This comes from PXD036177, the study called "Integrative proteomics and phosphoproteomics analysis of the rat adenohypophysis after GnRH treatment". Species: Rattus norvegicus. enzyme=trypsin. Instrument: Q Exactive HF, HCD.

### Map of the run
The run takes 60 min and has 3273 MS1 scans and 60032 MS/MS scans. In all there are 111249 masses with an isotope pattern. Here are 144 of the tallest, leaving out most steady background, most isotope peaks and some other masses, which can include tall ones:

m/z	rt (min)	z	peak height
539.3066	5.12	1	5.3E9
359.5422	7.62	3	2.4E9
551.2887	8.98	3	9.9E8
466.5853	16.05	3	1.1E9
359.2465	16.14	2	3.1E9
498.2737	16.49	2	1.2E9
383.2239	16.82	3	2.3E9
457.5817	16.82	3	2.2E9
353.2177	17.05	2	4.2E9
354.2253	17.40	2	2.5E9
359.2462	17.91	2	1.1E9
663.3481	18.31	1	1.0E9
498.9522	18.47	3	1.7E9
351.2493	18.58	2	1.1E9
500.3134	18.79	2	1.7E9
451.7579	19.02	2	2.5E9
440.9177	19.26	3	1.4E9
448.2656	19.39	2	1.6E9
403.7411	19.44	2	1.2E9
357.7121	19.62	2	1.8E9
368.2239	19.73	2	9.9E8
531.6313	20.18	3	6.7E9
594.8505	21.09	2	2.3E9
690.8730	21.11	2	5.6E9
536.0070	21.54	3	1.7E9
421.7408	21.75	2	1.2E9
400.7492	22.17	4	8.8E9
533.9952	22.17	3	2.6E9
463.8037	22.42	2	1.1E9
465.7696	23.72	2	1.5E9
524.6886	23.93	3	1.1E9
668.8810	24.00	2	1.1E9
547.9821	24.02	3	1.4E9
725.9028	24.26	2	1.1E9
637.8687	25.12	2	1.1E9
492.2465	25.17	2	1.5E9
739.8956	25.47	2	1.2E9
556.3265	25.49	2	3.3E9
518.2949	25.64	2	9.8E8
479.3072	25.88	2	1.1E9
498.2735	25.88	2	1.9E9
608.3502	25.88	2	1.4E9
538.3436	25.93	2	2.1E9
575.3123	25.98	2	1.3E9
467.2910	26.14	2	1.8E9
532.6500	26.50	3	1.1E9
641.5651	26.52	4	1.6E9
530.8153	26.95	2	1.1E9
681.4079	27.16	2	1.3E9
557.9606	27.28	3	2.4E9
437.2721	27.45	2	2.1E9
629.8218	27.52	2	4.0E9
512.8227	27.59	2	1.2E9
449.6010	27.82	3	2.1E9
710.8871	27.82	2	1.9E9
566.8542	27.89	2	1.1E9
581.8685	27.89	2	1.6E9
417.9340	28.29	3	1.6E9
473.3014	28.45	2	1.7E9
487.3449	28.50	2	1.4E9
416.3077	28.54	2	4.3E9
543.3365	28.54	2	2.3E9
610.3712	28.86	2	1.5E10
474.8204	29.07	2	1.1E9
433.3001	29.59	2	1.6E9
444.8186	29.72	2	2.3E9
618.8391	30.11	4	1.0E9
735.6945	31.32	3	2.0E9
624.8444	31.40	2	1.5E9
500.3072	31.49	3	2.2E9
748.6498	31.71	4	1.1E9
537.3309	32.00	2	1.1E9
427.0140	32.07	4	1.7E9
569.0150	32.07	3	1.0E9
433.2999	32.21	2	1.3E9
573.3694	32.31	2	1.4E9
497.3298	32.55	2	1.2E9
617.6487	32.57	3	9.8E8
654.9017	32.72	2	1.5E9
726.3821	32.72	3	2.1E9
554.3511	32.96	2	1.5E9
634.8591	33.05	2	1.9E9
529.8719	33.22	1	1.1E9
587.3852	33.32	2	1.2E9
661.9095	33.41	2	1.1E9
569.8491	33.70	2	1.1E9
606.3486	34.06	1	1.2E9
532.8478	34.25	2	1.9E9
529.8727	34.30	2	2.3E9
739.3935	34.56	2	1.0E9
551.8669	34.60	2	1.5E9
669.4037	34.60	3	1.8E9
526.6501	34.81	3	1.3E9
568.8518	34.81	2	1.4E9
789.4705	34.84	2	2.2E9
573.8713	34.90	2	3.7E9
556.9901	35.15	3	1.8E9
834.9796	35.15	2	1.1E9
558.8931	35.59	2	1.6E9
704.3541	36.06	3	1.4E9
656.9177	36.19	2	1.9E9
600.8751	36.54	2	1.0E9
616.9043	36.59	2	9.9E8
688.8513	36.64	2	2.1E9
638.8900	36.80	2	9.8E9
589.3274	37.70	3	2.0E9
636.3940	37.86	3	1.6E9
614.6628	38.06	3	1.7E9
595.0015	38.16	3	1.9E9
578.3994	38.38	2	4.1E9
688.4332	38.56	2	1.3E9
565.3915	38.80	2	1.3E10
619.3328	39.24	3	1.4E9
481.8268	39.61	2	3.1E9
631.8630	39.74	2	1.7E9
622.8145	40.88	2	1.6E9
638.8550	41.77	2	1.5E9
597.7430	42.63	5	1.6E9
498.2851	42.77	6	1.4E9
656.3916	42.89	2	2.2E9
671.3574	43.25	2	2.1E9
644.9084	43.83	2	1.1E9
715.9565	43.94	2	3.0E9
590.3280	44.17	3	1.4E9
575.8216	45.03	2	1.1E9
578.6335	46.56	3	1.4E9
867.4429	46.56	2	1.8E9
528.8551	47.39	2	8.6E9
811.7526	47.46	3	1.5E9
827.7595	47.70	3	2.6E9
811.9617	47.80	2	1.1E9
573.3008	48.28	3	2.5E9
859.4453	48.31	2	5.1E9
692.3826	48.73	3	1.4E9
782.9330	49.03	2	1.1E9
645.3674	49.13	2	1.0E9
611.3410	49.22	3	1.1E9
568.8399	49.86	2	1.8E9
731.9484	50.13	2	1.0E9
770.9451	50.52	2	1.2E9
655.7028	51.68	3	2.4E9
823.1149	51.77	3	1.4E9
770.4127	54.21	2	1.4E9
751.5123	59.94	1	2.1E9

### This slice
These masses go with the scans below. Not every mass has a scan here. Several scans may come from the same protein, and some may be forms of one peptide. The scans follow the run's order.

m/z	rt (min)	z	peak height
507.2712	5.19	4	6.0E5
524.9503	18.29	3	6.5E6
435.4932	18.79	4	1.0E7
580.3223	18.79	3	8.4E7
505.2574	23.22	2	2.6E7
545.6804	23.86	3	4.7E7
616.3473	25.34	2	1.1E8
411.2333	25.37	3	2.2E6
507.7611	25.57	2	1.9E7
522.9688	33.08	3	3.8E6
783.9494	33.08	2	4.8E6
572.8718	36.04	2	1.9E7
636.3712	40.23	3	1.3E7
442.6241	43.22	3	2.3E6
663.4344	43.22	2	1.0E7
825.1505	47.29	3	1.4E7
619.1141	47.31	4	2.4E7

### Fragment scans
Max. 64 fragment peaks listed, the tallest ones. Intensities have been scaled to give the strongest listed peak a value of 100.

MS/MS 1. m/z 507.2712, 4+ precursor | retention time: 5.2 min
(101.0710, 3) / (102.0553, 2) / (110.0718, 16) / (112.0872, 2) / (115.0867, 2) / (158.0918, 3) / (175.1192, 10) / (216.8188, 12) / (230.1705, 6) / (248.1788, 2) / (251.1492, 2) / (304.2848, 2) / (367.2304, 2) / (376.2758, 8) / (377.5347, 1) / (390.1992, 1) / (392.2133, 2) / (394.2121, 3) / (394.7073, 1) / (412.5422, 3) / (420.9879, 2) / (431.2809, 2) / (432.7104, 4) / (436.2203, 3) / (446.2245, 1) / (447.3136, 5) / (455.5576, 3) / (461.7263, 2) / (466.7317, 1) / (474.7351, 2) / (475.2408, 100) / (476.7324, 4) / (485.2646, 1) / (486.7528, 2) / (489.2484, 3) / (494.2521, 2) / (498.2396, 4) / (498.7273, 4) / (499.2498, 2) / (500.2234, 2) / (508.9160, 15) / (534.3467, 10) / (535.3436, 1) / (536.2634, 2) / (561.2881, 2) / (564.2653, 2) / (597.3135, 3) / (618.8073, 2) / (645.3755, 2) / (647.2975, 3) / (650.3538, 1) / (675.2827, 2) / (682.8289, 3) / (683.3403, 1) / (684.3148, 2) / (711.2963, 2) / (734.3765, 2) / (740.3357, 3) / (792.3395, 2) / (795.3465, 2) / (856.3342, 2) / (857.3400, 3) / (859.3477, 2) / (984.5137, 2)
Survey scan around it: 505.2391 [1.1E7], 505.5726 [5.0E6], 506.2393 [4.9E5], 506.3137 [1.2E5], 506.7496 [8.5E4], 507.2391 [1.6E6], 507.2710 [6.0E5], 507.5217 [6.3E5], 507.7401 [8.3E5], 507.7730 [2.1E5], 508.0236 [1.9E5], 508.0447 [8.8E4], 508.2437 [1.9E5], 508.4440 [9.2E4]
Identified fragments:
| m/z | ion |
|---|---|
| 101.07 | imm Q |
| 102.06 | imm E |
| 110.07 | imm H |
| 230.17 | tag ion |
| 367.23 | b1 |
| 376.28 | y1 |
| 412.54 | b8^3 |
| 436.22 | b5^2 |
| 447.31 | y2 |
| 455.56 | b9^3 |
| 498.24 | b10^3 |
| 534.35 | y3 |
| 561.29 | b7^2 |
| 597.31 | b3 |
| 645.38 | y4-NH3 |
| 682.83 | b9^2 |
| 734.38 | b4 |
| 984.51 | b6 |
Peptide: (+229.16)-HTEHHLHNEQSAK(+229.16) (confidence 99%)
From: AT-rich interactive domain-containing protein 5B (Arid5b, A0ABK0LK89)

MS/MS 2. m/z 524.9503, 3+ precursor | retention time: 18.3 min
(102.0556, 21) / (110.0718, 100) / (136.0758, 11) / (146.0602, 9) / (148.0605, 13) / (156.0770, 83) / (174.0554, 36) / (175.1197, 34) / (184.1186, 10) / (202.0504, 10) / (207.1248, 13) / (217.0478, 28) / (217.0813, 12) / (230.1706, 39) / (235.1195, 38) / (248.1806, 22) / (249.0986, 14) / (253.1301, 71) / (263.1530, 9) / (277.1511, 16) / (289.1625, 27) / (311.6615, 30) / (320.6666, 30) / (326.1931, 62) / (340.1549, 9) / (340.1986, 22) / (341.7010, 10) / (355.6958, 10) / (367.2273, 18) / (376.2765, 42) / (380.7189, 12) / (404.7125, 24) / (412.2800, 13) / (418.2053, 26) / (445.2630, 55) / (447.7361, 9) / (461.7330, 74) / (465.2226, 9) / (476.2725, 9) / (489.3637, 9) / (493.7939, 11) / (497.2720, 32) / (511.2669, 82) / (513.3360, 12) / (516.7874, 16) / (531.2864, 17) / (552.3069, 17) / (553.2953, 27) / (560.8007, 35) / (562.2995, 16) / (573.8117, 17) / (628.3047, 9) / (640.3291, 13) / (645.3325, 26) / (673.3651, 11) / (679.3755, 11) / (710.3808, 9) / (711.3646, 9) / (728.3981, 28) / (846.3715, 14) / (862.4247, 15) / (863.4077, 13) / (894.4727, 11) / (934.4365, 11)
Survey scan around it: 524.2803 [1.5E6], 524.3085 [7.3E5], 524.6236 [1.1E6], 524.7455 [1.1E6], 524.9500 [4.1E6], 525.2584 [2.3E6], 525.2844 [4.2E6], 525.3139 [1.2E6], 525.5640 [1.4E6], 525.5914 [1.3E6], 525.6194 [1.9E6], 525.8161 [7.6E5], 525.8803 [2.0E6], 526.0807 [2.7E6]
Identified fragments:
| m/z | ion |
|---|---|
| 102.06 | imm E |
| 110.07 | imm H |
| 156.08 | y1 |
| 230.17 | tag ion |
| 235.12 | y2-H2O |
| 253.13 | y2 |
| 326.19 | y6^2 |
| 340.15 | y3 |
| 404.71 | b5^2 |
| 445.26 | b2 |
| 447.74 | y8^2 |
| 461.73 | b6^2 |
| 511.27 | b7^2 |
| 552.31 | y5 |
| 560.80 | b8^2 |
| 679.38 | b4 |
| 894.47 | y8 |
Peptide: (+229.16)-SQPHENVVISPH (confidence 99%)
From: Serpin family E member 2 (Serpine2, G3V7Z4)

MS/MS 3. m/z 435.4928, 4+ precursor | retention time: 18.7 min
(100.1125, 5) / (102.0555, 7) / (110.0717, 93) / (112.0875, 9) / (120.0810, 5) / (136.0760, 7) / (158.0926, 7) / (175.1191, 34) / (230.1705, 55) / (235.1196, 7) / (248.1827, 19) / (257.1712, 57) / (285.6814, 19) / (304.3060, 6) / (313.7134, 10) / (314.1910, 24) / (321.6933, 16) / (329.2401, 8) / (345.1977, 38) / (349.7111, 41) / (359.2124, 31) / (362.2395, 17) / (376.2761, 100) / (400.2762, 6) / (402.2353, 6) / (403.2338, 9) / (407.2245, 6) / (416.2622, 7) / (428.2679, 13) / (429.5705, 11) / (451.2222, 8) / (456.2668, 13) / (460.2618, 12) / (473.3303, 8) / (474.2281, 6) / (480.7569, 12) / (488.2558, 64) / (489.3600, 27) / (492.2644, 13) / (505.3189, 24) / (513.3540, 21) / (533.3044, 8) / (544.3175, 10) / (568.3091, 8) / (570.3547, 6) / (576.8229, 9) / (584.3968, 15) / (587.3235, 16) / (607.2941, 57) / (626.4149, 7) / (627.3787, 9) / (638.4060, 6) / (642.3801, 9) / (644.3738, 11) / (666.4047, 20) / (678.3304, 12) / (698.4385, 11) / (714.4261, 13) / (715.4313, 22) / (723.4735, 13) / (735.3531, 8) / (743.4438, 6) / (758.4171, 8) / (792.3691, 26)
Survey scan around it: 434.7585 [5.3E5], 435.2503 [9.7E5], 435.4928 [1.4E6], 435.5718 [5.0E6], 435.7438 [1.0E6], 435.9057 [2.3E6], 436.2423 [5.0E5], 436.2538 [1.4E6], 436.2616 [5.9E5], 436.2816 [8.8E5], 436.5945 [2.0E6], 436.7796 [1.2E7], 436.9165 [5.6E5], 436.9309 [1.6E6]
Identified fragments:
| m/z | ion |
|---|---|
| 102.06 | imm E |
| 110.07 | imm H |
| 230.17 | tag ion |
| 313.71 | y3^2 |
| 359.21 | b1 |
| 362.24 | y4^2 |
| 376.28 | y1 |
| 460.26 | a2 |
| 488.26 | b2 |
| 489.36 | y2 |
| 533.30 | y7^2 |
| 568.31 | y8-NH3^2 |
| 576.82 | y8^2 |
| 587.32 | b3 |
| 626.41 | y3 |
| 723.47 | y4 |
Peptide: (+229.16)-EEVSNNNPHLK(+229.16) (confidence 99%)
From: GrpE protein homolog 1, mitochondrial (Grpel1, P97576)

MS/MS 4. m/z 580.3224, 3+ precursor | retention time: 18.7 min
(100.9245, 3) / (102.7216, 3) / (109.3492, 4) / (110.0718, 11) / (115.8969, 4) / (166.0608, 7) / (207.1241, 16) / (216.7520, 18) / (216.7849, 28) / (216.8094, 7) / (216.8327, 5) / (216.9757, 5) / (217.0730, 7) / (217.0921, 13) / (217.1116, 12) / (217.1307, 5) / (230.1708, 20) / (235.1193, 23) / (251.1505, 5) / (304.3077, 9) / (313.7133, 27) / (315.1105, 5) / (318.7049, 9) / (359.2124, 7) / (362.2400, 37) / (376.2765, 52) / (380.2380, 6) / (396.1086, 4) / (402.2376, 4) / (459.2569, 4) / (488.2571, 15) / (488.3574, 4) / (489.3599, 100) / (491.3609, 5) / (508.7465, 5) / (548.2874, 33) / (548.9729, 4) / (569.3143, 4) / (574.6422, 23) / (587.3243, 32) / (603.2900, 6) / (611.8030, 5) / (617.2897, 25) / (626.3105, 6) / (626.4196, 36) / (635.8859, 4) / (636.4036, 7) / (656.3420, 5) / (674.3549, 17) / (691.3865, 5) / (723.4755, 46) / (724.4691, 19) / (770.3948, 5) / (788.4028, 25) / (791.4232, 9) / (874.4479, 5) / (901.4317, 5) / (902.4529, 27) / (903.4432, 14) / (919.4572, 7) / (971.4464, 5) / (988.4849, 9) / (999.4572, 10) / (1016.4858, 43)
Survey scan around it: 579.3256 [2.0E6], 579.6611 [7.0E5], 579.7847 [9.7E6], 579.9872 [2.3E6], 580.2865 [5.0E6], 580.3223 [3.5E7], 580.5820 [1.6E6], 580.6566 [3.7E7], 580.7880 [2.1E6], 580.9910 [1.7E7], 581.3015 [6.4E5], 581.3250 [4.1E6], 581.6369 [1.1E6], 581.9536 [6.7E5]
Same neutral mass as scan 3, in a different charge state and at about the same time. The peaks in common include that scan's b2, b3, y1, y2, y3, y3^2, y4 and y4^2.
Identified fragments:
| m/z | ion |
|---|---|
| 110.07 | imm H |
| 207.12 | int. PH-CO |
| 230.17 | tag ion |
| 235.12 | int. PH |
| 251.15 | int. HL |
| 313.71 | y3^2 |
| 359.21 | b1 |
| 362.24 | y4^2 |
| 376.28 | y1 |
| 488.26 | b2 |
| 489.36 | y2 |
| 569.31 | b3-H2O |
| 574.64 | precursor-NH3^3 |
| 587.32 | b3 |
| 617.29 | b9-NH3^2 |
| 626.42 | y3 |
| 656.34 | b4-H2O |
| 674.35 | b4 |
| 723.48 | y4 |
| 770.39 | b5-H2O |
| 788.40 | b5 |
| 988.48 | a7 |
| 999.46 | b7-NH3 |
| 1016.49 | b7 |
Peptide: (+229.16)-EEVSNNNPHLK(+229.16) (confidence 99%)
From: GrpE protein homolog 1, mitochondrial (Grpel1, P97576)

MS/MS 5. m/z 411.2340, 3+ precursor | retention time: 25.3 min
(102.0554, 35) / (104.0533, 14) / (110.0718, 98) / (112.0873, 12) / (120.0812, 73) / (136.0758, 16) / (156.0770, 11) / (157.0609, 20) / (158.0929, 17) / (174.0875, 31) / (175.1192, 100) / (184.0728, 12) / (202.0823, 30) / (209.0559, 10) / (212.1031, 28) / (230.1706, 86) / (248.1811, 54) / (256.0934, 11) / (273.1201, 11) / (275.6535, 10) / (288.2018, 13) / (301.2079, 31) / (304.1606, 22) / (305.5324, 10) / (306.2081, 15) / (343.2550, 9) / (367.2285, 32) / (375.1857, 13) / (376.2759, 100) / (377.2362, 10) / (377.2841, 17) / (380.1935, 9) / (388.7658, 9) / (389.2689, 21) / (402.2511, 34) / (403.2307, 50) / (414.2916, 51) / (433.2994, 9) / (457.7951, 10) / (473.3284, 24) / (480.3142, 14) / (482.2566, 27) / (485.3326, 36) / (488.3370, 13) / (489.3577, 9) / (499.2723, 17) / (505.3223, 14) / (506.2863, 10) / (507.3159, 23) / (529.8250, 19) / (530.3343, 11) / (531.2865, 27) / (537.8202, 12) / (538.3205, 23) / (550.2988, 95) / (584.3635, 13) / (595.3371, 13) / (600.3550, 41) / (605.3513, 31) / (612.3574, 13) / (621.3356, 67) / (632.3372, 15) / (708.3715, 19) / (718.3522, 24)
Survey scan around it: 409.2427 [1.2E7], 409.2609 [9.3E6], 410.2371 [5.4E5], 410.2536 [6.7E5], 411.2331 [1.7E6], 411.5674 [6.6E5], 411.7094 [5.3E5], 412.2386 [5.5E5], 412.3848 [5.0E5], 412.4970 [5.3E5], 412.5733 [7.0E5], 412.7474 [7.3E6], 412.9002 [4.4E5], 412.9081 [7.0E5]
Identified fragments:
| m/z | ion |
|---|---|
| 102.06 | imm E |
| 112.09 | imm R-NH3 |
| 158.09 | y1-NH3 |
| 175.12 | y1 |
| 230.17 | tag ion |
| 288.20 | y2 |
| 301.21 | b1 |
| 402.25 | y3 |
| 414.29 | b2 |
| 485.33 | b3 |
| 531.29 | y4 |
| 600.36 | b4 |
| 632.34 | y5 |
Peptide: (+229.16)-ALADTENLR (confidence 99%)
From: GrpE protein homolog 1, mitochondrial (Grpel1, P97576)

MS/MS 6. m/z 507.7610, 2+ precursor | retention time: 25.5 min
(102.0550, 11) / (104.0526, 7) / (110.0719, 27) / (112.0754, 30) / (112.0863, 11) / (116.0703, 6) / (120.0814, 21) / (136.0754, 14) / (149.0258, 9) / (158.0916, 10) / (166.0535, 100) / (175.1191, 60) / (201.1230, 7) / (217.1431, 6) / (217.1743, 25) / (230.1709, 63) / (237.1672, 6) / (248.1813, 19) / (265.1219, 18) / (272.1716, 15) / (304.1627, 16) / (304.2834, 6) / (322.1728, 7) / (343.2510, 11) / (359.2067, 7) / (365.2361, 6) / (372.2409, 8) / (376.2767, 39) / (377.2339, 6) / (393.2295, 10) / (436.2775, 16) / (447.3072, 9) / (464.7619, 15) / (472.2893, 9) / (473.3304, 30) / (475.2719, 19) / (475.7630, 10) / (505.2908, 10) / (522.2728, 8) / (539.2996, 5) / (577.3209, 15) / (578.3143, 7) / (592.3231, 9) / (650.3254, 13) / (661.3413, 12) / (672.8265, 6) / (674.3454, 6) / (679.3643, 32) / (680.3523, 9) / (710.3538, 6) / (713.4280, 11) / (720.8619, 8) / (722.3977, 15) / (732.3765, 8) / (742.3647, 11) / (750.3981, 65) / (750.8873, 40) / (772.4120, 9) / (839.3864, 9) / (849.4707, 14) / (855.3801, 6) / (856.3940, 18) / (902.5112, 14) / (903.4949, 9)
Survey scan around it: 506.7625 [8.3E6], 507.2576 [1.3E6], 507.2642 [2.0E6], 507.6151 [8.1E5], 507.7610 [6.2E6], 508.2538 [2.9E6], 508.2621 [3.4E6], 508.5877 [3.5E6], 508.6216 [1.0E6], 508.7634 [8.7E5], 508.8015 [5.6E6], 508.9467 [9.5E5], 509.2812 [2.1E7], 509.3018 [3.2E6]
Identified fragments:
| m/z | ion |
|---|---|
| 102.06 | y1-CH4SO |
| 104.05 | imm M |
| 120.08 | imm F |
| 166.05 | y1 |
| 201.12 | y2-CH4SO |
| 230.17 | tag ion |
| 265.12 | y2 |
| 377.23 | b1 |
| 475.76 | precursor-CH4SO^2 |
| 505.29 | b2 |
| 592.32 | b3 |
| 661.34 | b4-H2O |
| 679.36 | b4 |
| 732.38 | b5-H2O |
| 750.40 | b5 |
| 849.47 | b6 |
Peptide: (+229.16)-FQSSAVM(+15.99) (confidence 99%)
From: Histone H3.1 (Q6LED0)

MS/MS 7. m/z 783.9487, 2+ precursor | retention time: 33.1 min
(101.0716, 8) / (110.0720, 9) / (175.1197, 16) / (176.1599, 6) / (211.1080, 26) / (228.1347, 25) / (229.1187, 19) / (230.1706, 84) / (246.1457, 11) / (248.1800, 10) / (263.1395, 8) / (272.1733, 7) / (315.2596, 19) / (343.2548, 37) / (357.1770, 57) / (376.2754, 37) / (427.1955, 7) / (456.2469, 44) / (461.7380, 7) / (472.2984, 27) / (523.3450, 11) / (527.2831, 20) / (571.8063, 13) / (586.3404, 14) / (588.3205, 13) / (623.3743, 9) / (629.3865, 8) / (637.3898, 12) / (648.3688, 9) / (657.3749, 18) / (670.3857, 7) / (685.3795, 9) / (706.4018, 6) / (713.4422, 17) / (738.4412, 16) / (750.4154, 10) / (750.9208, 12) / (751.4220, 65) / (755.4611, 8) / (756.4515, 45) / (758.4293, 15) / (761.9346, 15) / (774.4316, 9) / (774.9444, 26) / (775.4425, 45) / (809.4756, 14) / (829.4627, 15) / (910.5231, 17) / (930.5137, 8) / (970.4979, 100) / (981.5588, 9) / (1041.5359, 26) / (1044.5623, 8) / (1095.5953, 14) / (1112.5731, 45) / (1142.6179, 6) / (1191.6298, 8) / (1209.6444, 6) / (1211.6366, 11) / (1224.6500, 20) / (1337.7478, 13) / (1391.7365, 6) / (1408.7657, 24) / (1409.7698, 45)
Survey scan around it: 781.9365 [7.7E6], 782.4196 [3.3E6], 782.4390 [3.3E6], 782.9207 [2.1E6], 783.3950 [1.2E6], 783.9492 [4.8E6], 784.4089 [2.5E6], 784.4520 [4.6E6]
Identified fragments:
| m/z | ion |
|---|---|
| 230.17 | tag ion |
| 315.26 | a1 |
| 343.25 | b1 |
| 376.28 | y1 |
| 472.30 | b2 |
| 523.35 | y2 |
| 586.34 | b3 |
| 629.39 | a4 |
| 637.39 | y3 |
| 657.37 | b4 |
| 738.44 | y4 |
| 758.43 | b5 |
| 774.94 | precursor-H2O^2 |
| 775.44 | precursor-NH3^2 |
| 809.48 | y5 |
| 829.46 | b6 |
| 910.52 | y6 |
| 930.51 | b7 |
| 981.56 | y7 |
| 1044.56 | b8 |
| 1095.60 | y8 |
| 1191.63 | b9 |
| 1224.65 | y9 |
Peptide: (+229.16)-LENATATNFK(+229.16) (confidence 99%)
From: Testis expressed gene 10 (Predicted) (Tex10, A6KJF4)

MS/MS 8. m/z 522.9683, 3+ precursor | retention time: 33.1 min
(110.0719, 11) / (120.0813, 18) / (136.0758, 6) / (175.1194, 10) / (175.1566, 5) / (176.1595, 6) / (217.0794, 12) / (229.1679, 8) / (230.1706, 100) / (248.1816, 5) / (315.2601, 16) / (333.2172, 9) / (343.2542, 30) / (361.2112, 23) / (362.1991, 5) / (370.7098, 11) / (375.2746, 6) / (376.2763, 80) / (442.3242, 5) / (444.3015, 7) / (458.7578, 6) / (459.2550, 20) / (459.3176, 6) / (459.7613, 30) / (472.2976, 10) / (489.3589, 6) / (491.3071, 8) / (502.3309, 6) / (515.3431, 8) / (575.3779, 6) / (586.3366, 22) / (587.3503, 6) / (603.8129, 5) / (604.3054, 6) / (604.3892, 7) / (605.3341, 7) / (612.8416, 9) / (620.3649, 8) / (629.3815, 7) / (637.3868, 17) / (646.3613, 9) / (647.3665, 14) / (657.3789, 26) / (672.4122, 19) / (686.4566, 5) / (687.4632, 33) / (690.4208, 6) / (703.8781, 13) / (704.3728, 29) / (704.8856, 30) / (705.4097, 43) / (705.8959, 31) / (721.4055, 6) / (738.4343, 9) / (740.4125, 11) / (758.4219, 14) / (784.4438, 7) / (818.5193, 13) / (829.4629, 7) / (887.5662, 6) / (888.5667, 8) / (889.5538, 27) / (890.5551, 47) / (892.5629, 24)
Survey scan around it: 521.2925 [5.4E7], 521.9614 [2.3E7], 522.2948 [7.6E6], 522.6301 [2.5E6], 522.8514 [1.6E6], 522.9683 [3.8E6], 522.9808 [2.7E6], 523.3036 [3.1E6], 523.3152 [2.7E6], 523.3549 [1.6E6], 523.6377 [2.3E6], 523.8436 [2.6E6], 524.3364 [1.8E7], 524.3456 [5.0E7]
The same neutral mass as scan 7, at another charge and at about the same time. The peaks in common include scan 7's b2, b3, b4, b5, b6, y1, y3 and y4.
Identified fragments:
| m/z | ion |
|---|---|
| 120.08 | imm F |
| 230.17 | tag ion |
| 315.26 | a1 |
| 343.25 | b1 |
| 361.21 | y4-NH3^2 |
| 376.28 | y1 |
| 444.30 | a2 |
| 472.30 | b2 |
| 586.34 | b3 |
| 603.81 | y9-H2O^2 |
| 604.31 | y9-NH3^2 |
| 620.36 | y3-NH3 |
| 629.38 | a4 |
| 637.39 | y3 |
| 657.38 | b4 |
| 721.41 | y4-NH3 |
| 738.43 | y4 |
| 740.41 | b5-H2O |
| 758.42 | b5 |
| 829.46 | b6 |
Peptide: (+229.16)-LENATATNFK(+229.16) (confidence 99%)
From: Testis expressed gene 10 (Predicted) (Tex10, A6KJF4)

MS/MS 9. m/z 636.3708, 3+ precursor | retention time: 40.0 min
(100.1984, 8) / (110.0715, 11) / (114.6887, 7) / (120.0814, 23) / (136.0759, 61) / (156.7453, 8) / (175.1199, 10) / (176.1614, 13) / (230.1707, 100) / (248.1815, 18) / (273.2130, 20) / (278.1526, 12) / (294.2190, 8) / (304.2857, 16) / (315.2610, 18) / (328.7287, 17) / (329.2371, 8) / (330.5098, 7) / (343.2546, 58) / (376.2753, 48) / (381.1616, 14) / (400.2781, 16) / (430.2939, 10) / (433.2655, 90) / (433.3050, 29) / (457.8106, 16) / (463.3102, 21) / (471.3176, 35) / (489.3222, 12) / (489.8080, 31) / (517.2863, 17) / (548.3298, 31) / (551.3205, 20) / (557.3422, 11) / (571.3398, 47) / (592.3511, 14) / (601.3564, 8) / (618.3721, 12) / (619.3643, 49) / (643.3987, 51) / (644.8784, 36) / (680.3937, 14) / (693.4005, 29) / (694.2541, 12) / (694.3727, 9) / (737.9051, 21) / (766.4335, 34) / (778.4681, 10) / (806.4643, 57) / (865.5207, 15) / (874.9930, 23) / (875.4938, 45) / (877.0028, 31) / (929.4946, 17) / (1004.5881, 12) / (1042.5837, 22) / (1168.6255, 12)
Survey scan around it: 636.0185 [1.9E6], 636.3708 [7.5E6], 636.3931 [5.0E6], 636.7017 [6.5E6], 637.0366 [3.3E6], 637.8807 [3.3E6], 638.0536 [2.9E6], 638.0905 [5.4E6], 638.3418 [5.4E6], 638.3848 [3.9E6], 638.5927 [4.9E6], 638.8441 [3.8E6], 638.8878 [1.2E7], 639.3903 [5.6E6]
Identified fragments:
| m/z | ion |
|---|---|
| 120.08 | imm F |
| 136.08 | imm Y |
| 230.17 | tag ion |
| 294.22 | b1^2 |
| 376.28 | y1 |
| 433.27 | b3^2 |
| 489.81 | b4^2 |
| 548.33 | y3 |
| 571.34 | b5^2 |
| 601.36 | y4-H2O |
| 619.36 | y4 |
| 644.88 | b6^2 |
| 680.39 | b7^2 |
| 737.91 | b8^2 |
| 766.43 | y5 |
| 865.52 | b3 |
| 929.49 | y6 |
| 1042.58 | y7 |
Peptide: (+229.16)-K(+229.16)YDIYFADGK(+229.16) (confidence 99%)
From: RING-type E3 ubiquitin transferase (Zfp598, D3ZR64)

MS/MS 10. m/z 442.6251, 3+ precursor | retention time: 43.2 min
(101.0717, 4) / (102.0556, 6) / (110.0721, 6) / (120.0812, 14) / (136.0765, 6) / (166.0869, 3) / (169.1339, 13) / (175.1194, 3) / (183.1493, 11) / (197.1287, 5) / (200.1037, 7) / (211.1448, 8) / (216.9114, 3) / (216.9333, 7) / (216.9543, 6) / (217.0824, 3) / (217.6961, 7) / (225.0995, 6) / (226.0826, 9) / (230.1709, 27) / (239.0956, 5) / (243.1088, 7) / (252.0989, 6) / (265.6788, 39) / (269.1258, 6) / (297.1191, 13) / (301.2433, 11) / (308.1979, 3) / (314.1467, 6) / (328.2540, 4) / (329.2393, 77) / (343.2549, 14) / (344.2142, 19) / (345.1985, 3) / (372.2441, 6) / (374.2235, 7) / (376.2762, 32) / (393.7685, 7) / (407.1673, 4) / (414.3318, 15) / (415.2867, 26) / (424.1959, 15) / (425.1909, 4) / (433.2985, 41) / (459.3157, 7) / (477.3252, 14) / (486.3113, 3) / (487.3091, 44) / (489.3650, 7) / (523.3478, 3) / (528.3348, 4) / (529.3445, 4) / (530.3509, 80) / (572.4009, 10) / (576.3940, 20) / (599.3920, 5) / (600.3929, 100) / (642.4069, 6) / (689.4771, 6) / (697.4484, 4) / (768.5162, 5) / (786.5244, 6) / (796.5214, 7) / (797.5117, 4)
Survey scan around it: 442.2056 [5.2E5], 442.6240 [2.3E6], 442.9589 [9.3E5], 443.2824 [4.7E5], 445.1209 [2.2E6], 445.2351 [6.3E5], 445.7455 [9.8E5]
Identified fragments:
| m/z | ion |
|---|---|
| 169.13 | int. PV-CO |
| 183.15 | int. LP-CO |
| 197.13 | int. PV |
| 211.14 | int. LP |
| 230.17 | tag ion |
| 265.68 | y3^2 |
| 374.22 | b2 |
| 376.28 | y1 |
| 415.29 | y2-H2O |
| 433.30 | y2 |
| 459.32 | a3 |
| 487.31 | b3 |
| 530.35 | y3 |
| 572.40 | a4 |
| 600.39 | b4 |
| 697.45 | b5 |
| 768.52 | a6 |
| 796.52 | b6 |
Peptide: (+229.16)-GSLLPVPGK(+229.16) (confidence 99%)
From: Protein YIPF1 (Yipf1, Q6P6G5)

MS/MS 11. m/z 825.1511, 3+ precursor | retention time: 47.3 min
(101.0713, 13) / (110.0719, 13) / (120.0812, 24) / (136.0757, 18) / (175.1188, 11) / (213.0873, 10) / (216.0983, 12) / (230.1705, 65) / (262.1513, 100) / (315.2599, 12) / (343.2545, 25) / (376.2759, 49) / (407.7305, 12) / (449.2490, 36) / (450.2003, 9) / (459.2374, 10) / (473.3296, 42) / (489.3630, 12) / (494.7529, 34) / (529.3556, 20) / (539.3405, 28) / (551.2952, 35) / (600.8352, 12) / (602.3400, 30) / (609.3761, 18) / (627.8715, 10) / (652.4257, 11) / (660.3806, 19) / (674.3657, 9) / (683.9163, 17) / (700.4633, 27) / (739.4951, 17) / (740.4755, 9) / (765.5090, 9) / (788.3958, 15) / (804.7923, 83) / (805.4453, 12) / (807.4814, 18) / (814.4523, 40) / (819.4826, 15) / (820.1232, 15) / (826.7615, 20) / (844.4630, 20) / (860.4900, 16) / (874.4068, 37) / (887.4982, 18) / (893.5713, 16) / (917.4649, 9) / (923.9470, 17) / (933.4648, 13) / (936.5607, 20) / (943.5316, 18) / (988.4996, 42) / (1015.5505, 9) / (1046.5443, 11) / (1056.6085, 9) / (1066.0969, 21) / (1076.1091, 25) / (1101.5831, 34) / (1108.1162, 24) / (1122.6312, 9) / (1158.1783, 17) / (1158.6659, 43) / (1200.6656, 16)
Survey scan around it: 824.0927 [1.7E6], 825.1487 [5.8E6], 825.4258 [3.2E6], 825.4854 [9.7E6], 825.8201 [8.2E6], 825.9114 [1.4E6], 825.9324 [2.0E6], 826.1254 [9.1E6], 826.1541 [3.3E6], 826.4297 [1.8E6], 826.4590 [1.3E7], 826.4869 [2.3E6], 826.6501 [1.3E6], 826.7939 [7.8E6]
Identified fragments:
| m/z | ion |
|---|---|
| 230.17 | tag ion |
| 315.26 | a1 |
| 343.25 | b1 |
| 376.28 | y1 |
| 489.36 | y2 |
| 602.34 | b4 |
| 609.38 | y6^2 |
| 700.46 | y4 |
| 807.48 | b11^2 |
| 819.48 | precursor-NH3^3 |
| 844.46 | b6 |
| 860.49 | y5 |
| 887.50 | b12^2 |
| 936.56 | y12^2 |
| 943.53 | b7 |
| 1056.61 | b8 |
| 1066.10 | y15^2 |
Peptide: (+229.16)-ISGDLEVLAEK(+229.16)C(+57.02)PNLK(+229.16) (confidence 99%)
From: Acidic leucine-rich nuclear phosphoprotein 32 family member A (Anp32a, P49911)

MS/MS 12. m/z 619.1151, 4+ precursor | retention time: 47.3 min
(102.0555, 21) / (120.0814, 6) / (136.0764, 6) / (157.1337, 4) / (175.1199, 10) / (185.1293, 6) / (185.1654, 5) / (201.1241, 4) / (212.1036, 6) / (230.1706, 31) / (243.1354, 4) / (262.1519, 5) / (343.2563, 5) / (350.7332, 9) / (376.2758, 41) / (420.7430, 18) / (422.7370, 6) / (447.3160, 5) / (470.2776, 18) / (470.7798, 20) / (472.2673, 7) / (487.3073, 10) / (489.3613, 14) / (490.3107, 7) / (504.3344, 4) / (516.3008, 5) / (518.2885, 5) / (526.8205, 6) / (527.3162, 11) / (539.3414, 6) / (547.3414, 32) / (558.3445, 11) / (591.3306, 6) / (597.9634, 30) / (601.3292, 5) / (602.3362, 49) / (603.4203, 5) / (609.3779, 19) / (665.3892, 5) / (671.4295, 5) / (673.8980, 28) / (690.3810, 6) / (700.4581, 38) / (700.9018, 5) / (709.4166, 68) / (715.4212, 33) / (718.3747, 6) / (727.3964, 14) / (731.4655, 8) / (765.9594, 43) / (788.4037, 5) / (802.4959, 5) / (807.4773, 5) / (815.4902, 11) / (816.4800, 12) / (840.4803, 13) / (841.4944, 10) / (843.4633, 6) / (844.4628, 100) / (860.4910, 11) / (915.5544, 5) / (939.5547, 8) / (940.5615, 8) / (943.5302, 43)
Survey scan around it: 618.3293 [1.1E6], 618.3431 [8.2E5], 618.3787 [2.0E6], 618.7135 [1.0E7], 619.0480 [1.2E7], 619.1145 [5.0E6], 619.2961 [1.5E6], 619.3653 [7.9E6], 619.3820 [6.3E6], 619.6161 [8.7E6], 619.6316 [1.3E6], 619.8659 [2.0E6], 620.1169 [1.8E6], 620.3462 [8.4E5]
Same neutral mass as scan 11, at another charge and at about the same time. The peaks in common include scan 11's b6, b7, b11^2, y1, y2, y4, y5 and y6^2.
Identified fragments:
| m/z | ion |
|---|---|
| 102.06 | imm E |
| 157.13 | int. LA-CO |
| 185.13 | int. LA |
| 212.10 | int. PN |
| 230.17 | tag ion |
| 243.14 | int. LE |
| 343.26 | b1 |
| 350.73 | y4^2 |
| 376.28 | y1 |
| 487.31 | b3 |
| 489.36 | y2 |
| 558.34 | int. AEK(+229.16) |
| 602.34 | b4 |
| 609.38 | y6^2 |
| 665.39 | y7-NH3^2 |
| 671.43 | int. LAEK(+229.16) |
| 673.90 | y7^2 |
| 700.46 | y4 |
| 700.90 | y8-NH3^2 |
| 709.42 | y8^2 |
| 715.42 | b5 |
| 718.37 | int. AEK(+229.16)C(+57.02) |
| 765.96 | y9^2 |
| 807.48 | b11^2 |
| 815.49 | y10^2 |
| 843.46 | y5-NH3 |
| 844.46 | b6 |
| 860.49 | y5 |
| 943.53 | b7 |
Peptide: (+229.16)-ISGDLEVLAEK(+229.16)C(+57.02)PNLK(+229.16) (confidence 99%)
From: Acidic leucine-rich nuclear phosphoprotein 32 family member A (Anp32a, P49911)
Probable co-eluting peptide: (+229.16)-QASPNIVIALAGNK(+229.16), 3+, precursor 618.71. Ions: b3 516.30, y3 547.34, b5 727.40, y5 731.47, y6 802.50, b6 840.48, b7 939.55

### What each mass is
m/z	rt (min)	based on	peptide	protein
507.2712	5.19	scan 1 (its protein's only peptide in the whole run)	(+229.16)-HTEHHLHNEQSAK(+229.16)	Arid5b (rests on one peptide)
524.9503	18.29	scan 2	(+229.16)-SQPHENVVISPH	Serpine2
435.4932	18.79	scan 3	(+229.16)-EEVSNNNPHLK(+229.16)	Grpel1
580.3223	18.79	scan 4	(+229.16)-EEVSNNNPHLK(+229.16)	Grpel1
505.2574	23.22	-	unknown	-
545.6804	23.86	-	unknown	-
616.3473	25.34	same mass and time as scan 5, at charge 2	(+229.16)-ALADTENLR	Grpel1
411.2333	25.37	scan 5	(+229.16)-ALADTENLR	Grpel1
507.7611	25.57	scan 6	(+229.16)-FQSSAVM(+15.99)	Histone H3.1 (Q6LED0)
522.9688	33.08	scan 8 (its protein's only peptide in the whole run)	(+229.16)-LENATATNFK(+229.16)	Tex10 (rests on one peptide)
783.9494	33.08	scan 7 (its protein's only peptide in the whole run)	(+229.16)-LENATATNFK(+229.16)	Tex10 (rests on one peptide)
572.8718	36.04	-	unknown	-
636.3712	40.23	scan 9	(+229.16)-K(+229.16)YDIYFADGK(+229.16)	Zfp598
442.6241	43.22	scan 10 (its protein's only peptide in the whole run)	(+229.16)-GSLLPVPGK(+229.16)	Yipf1 (rests on one peptide)
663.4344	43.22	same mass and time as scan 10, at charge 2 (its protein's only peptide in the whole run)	(+229.16)-GSLLPVPGK(+229.16)	Yipf1 (rests on one peptide)
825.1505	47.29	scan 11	(+229.16)-ISGDLEVLAEK(+229.16)C(+57.02)PNLK(+229.16)	Anp32a
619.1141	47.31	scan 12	(+229.16)-ISGDLEVLAEK(+229.16)C(+57.02)PNLK(+229.16)	Anp32a

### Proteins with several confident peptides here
- Scans 3, 4 and 5: 2 peptides of GrpE protein homolog 1, mitochondrial (Grpel1, P97576). These scans cover residues 81-89 and 128-138 of its 217 residues.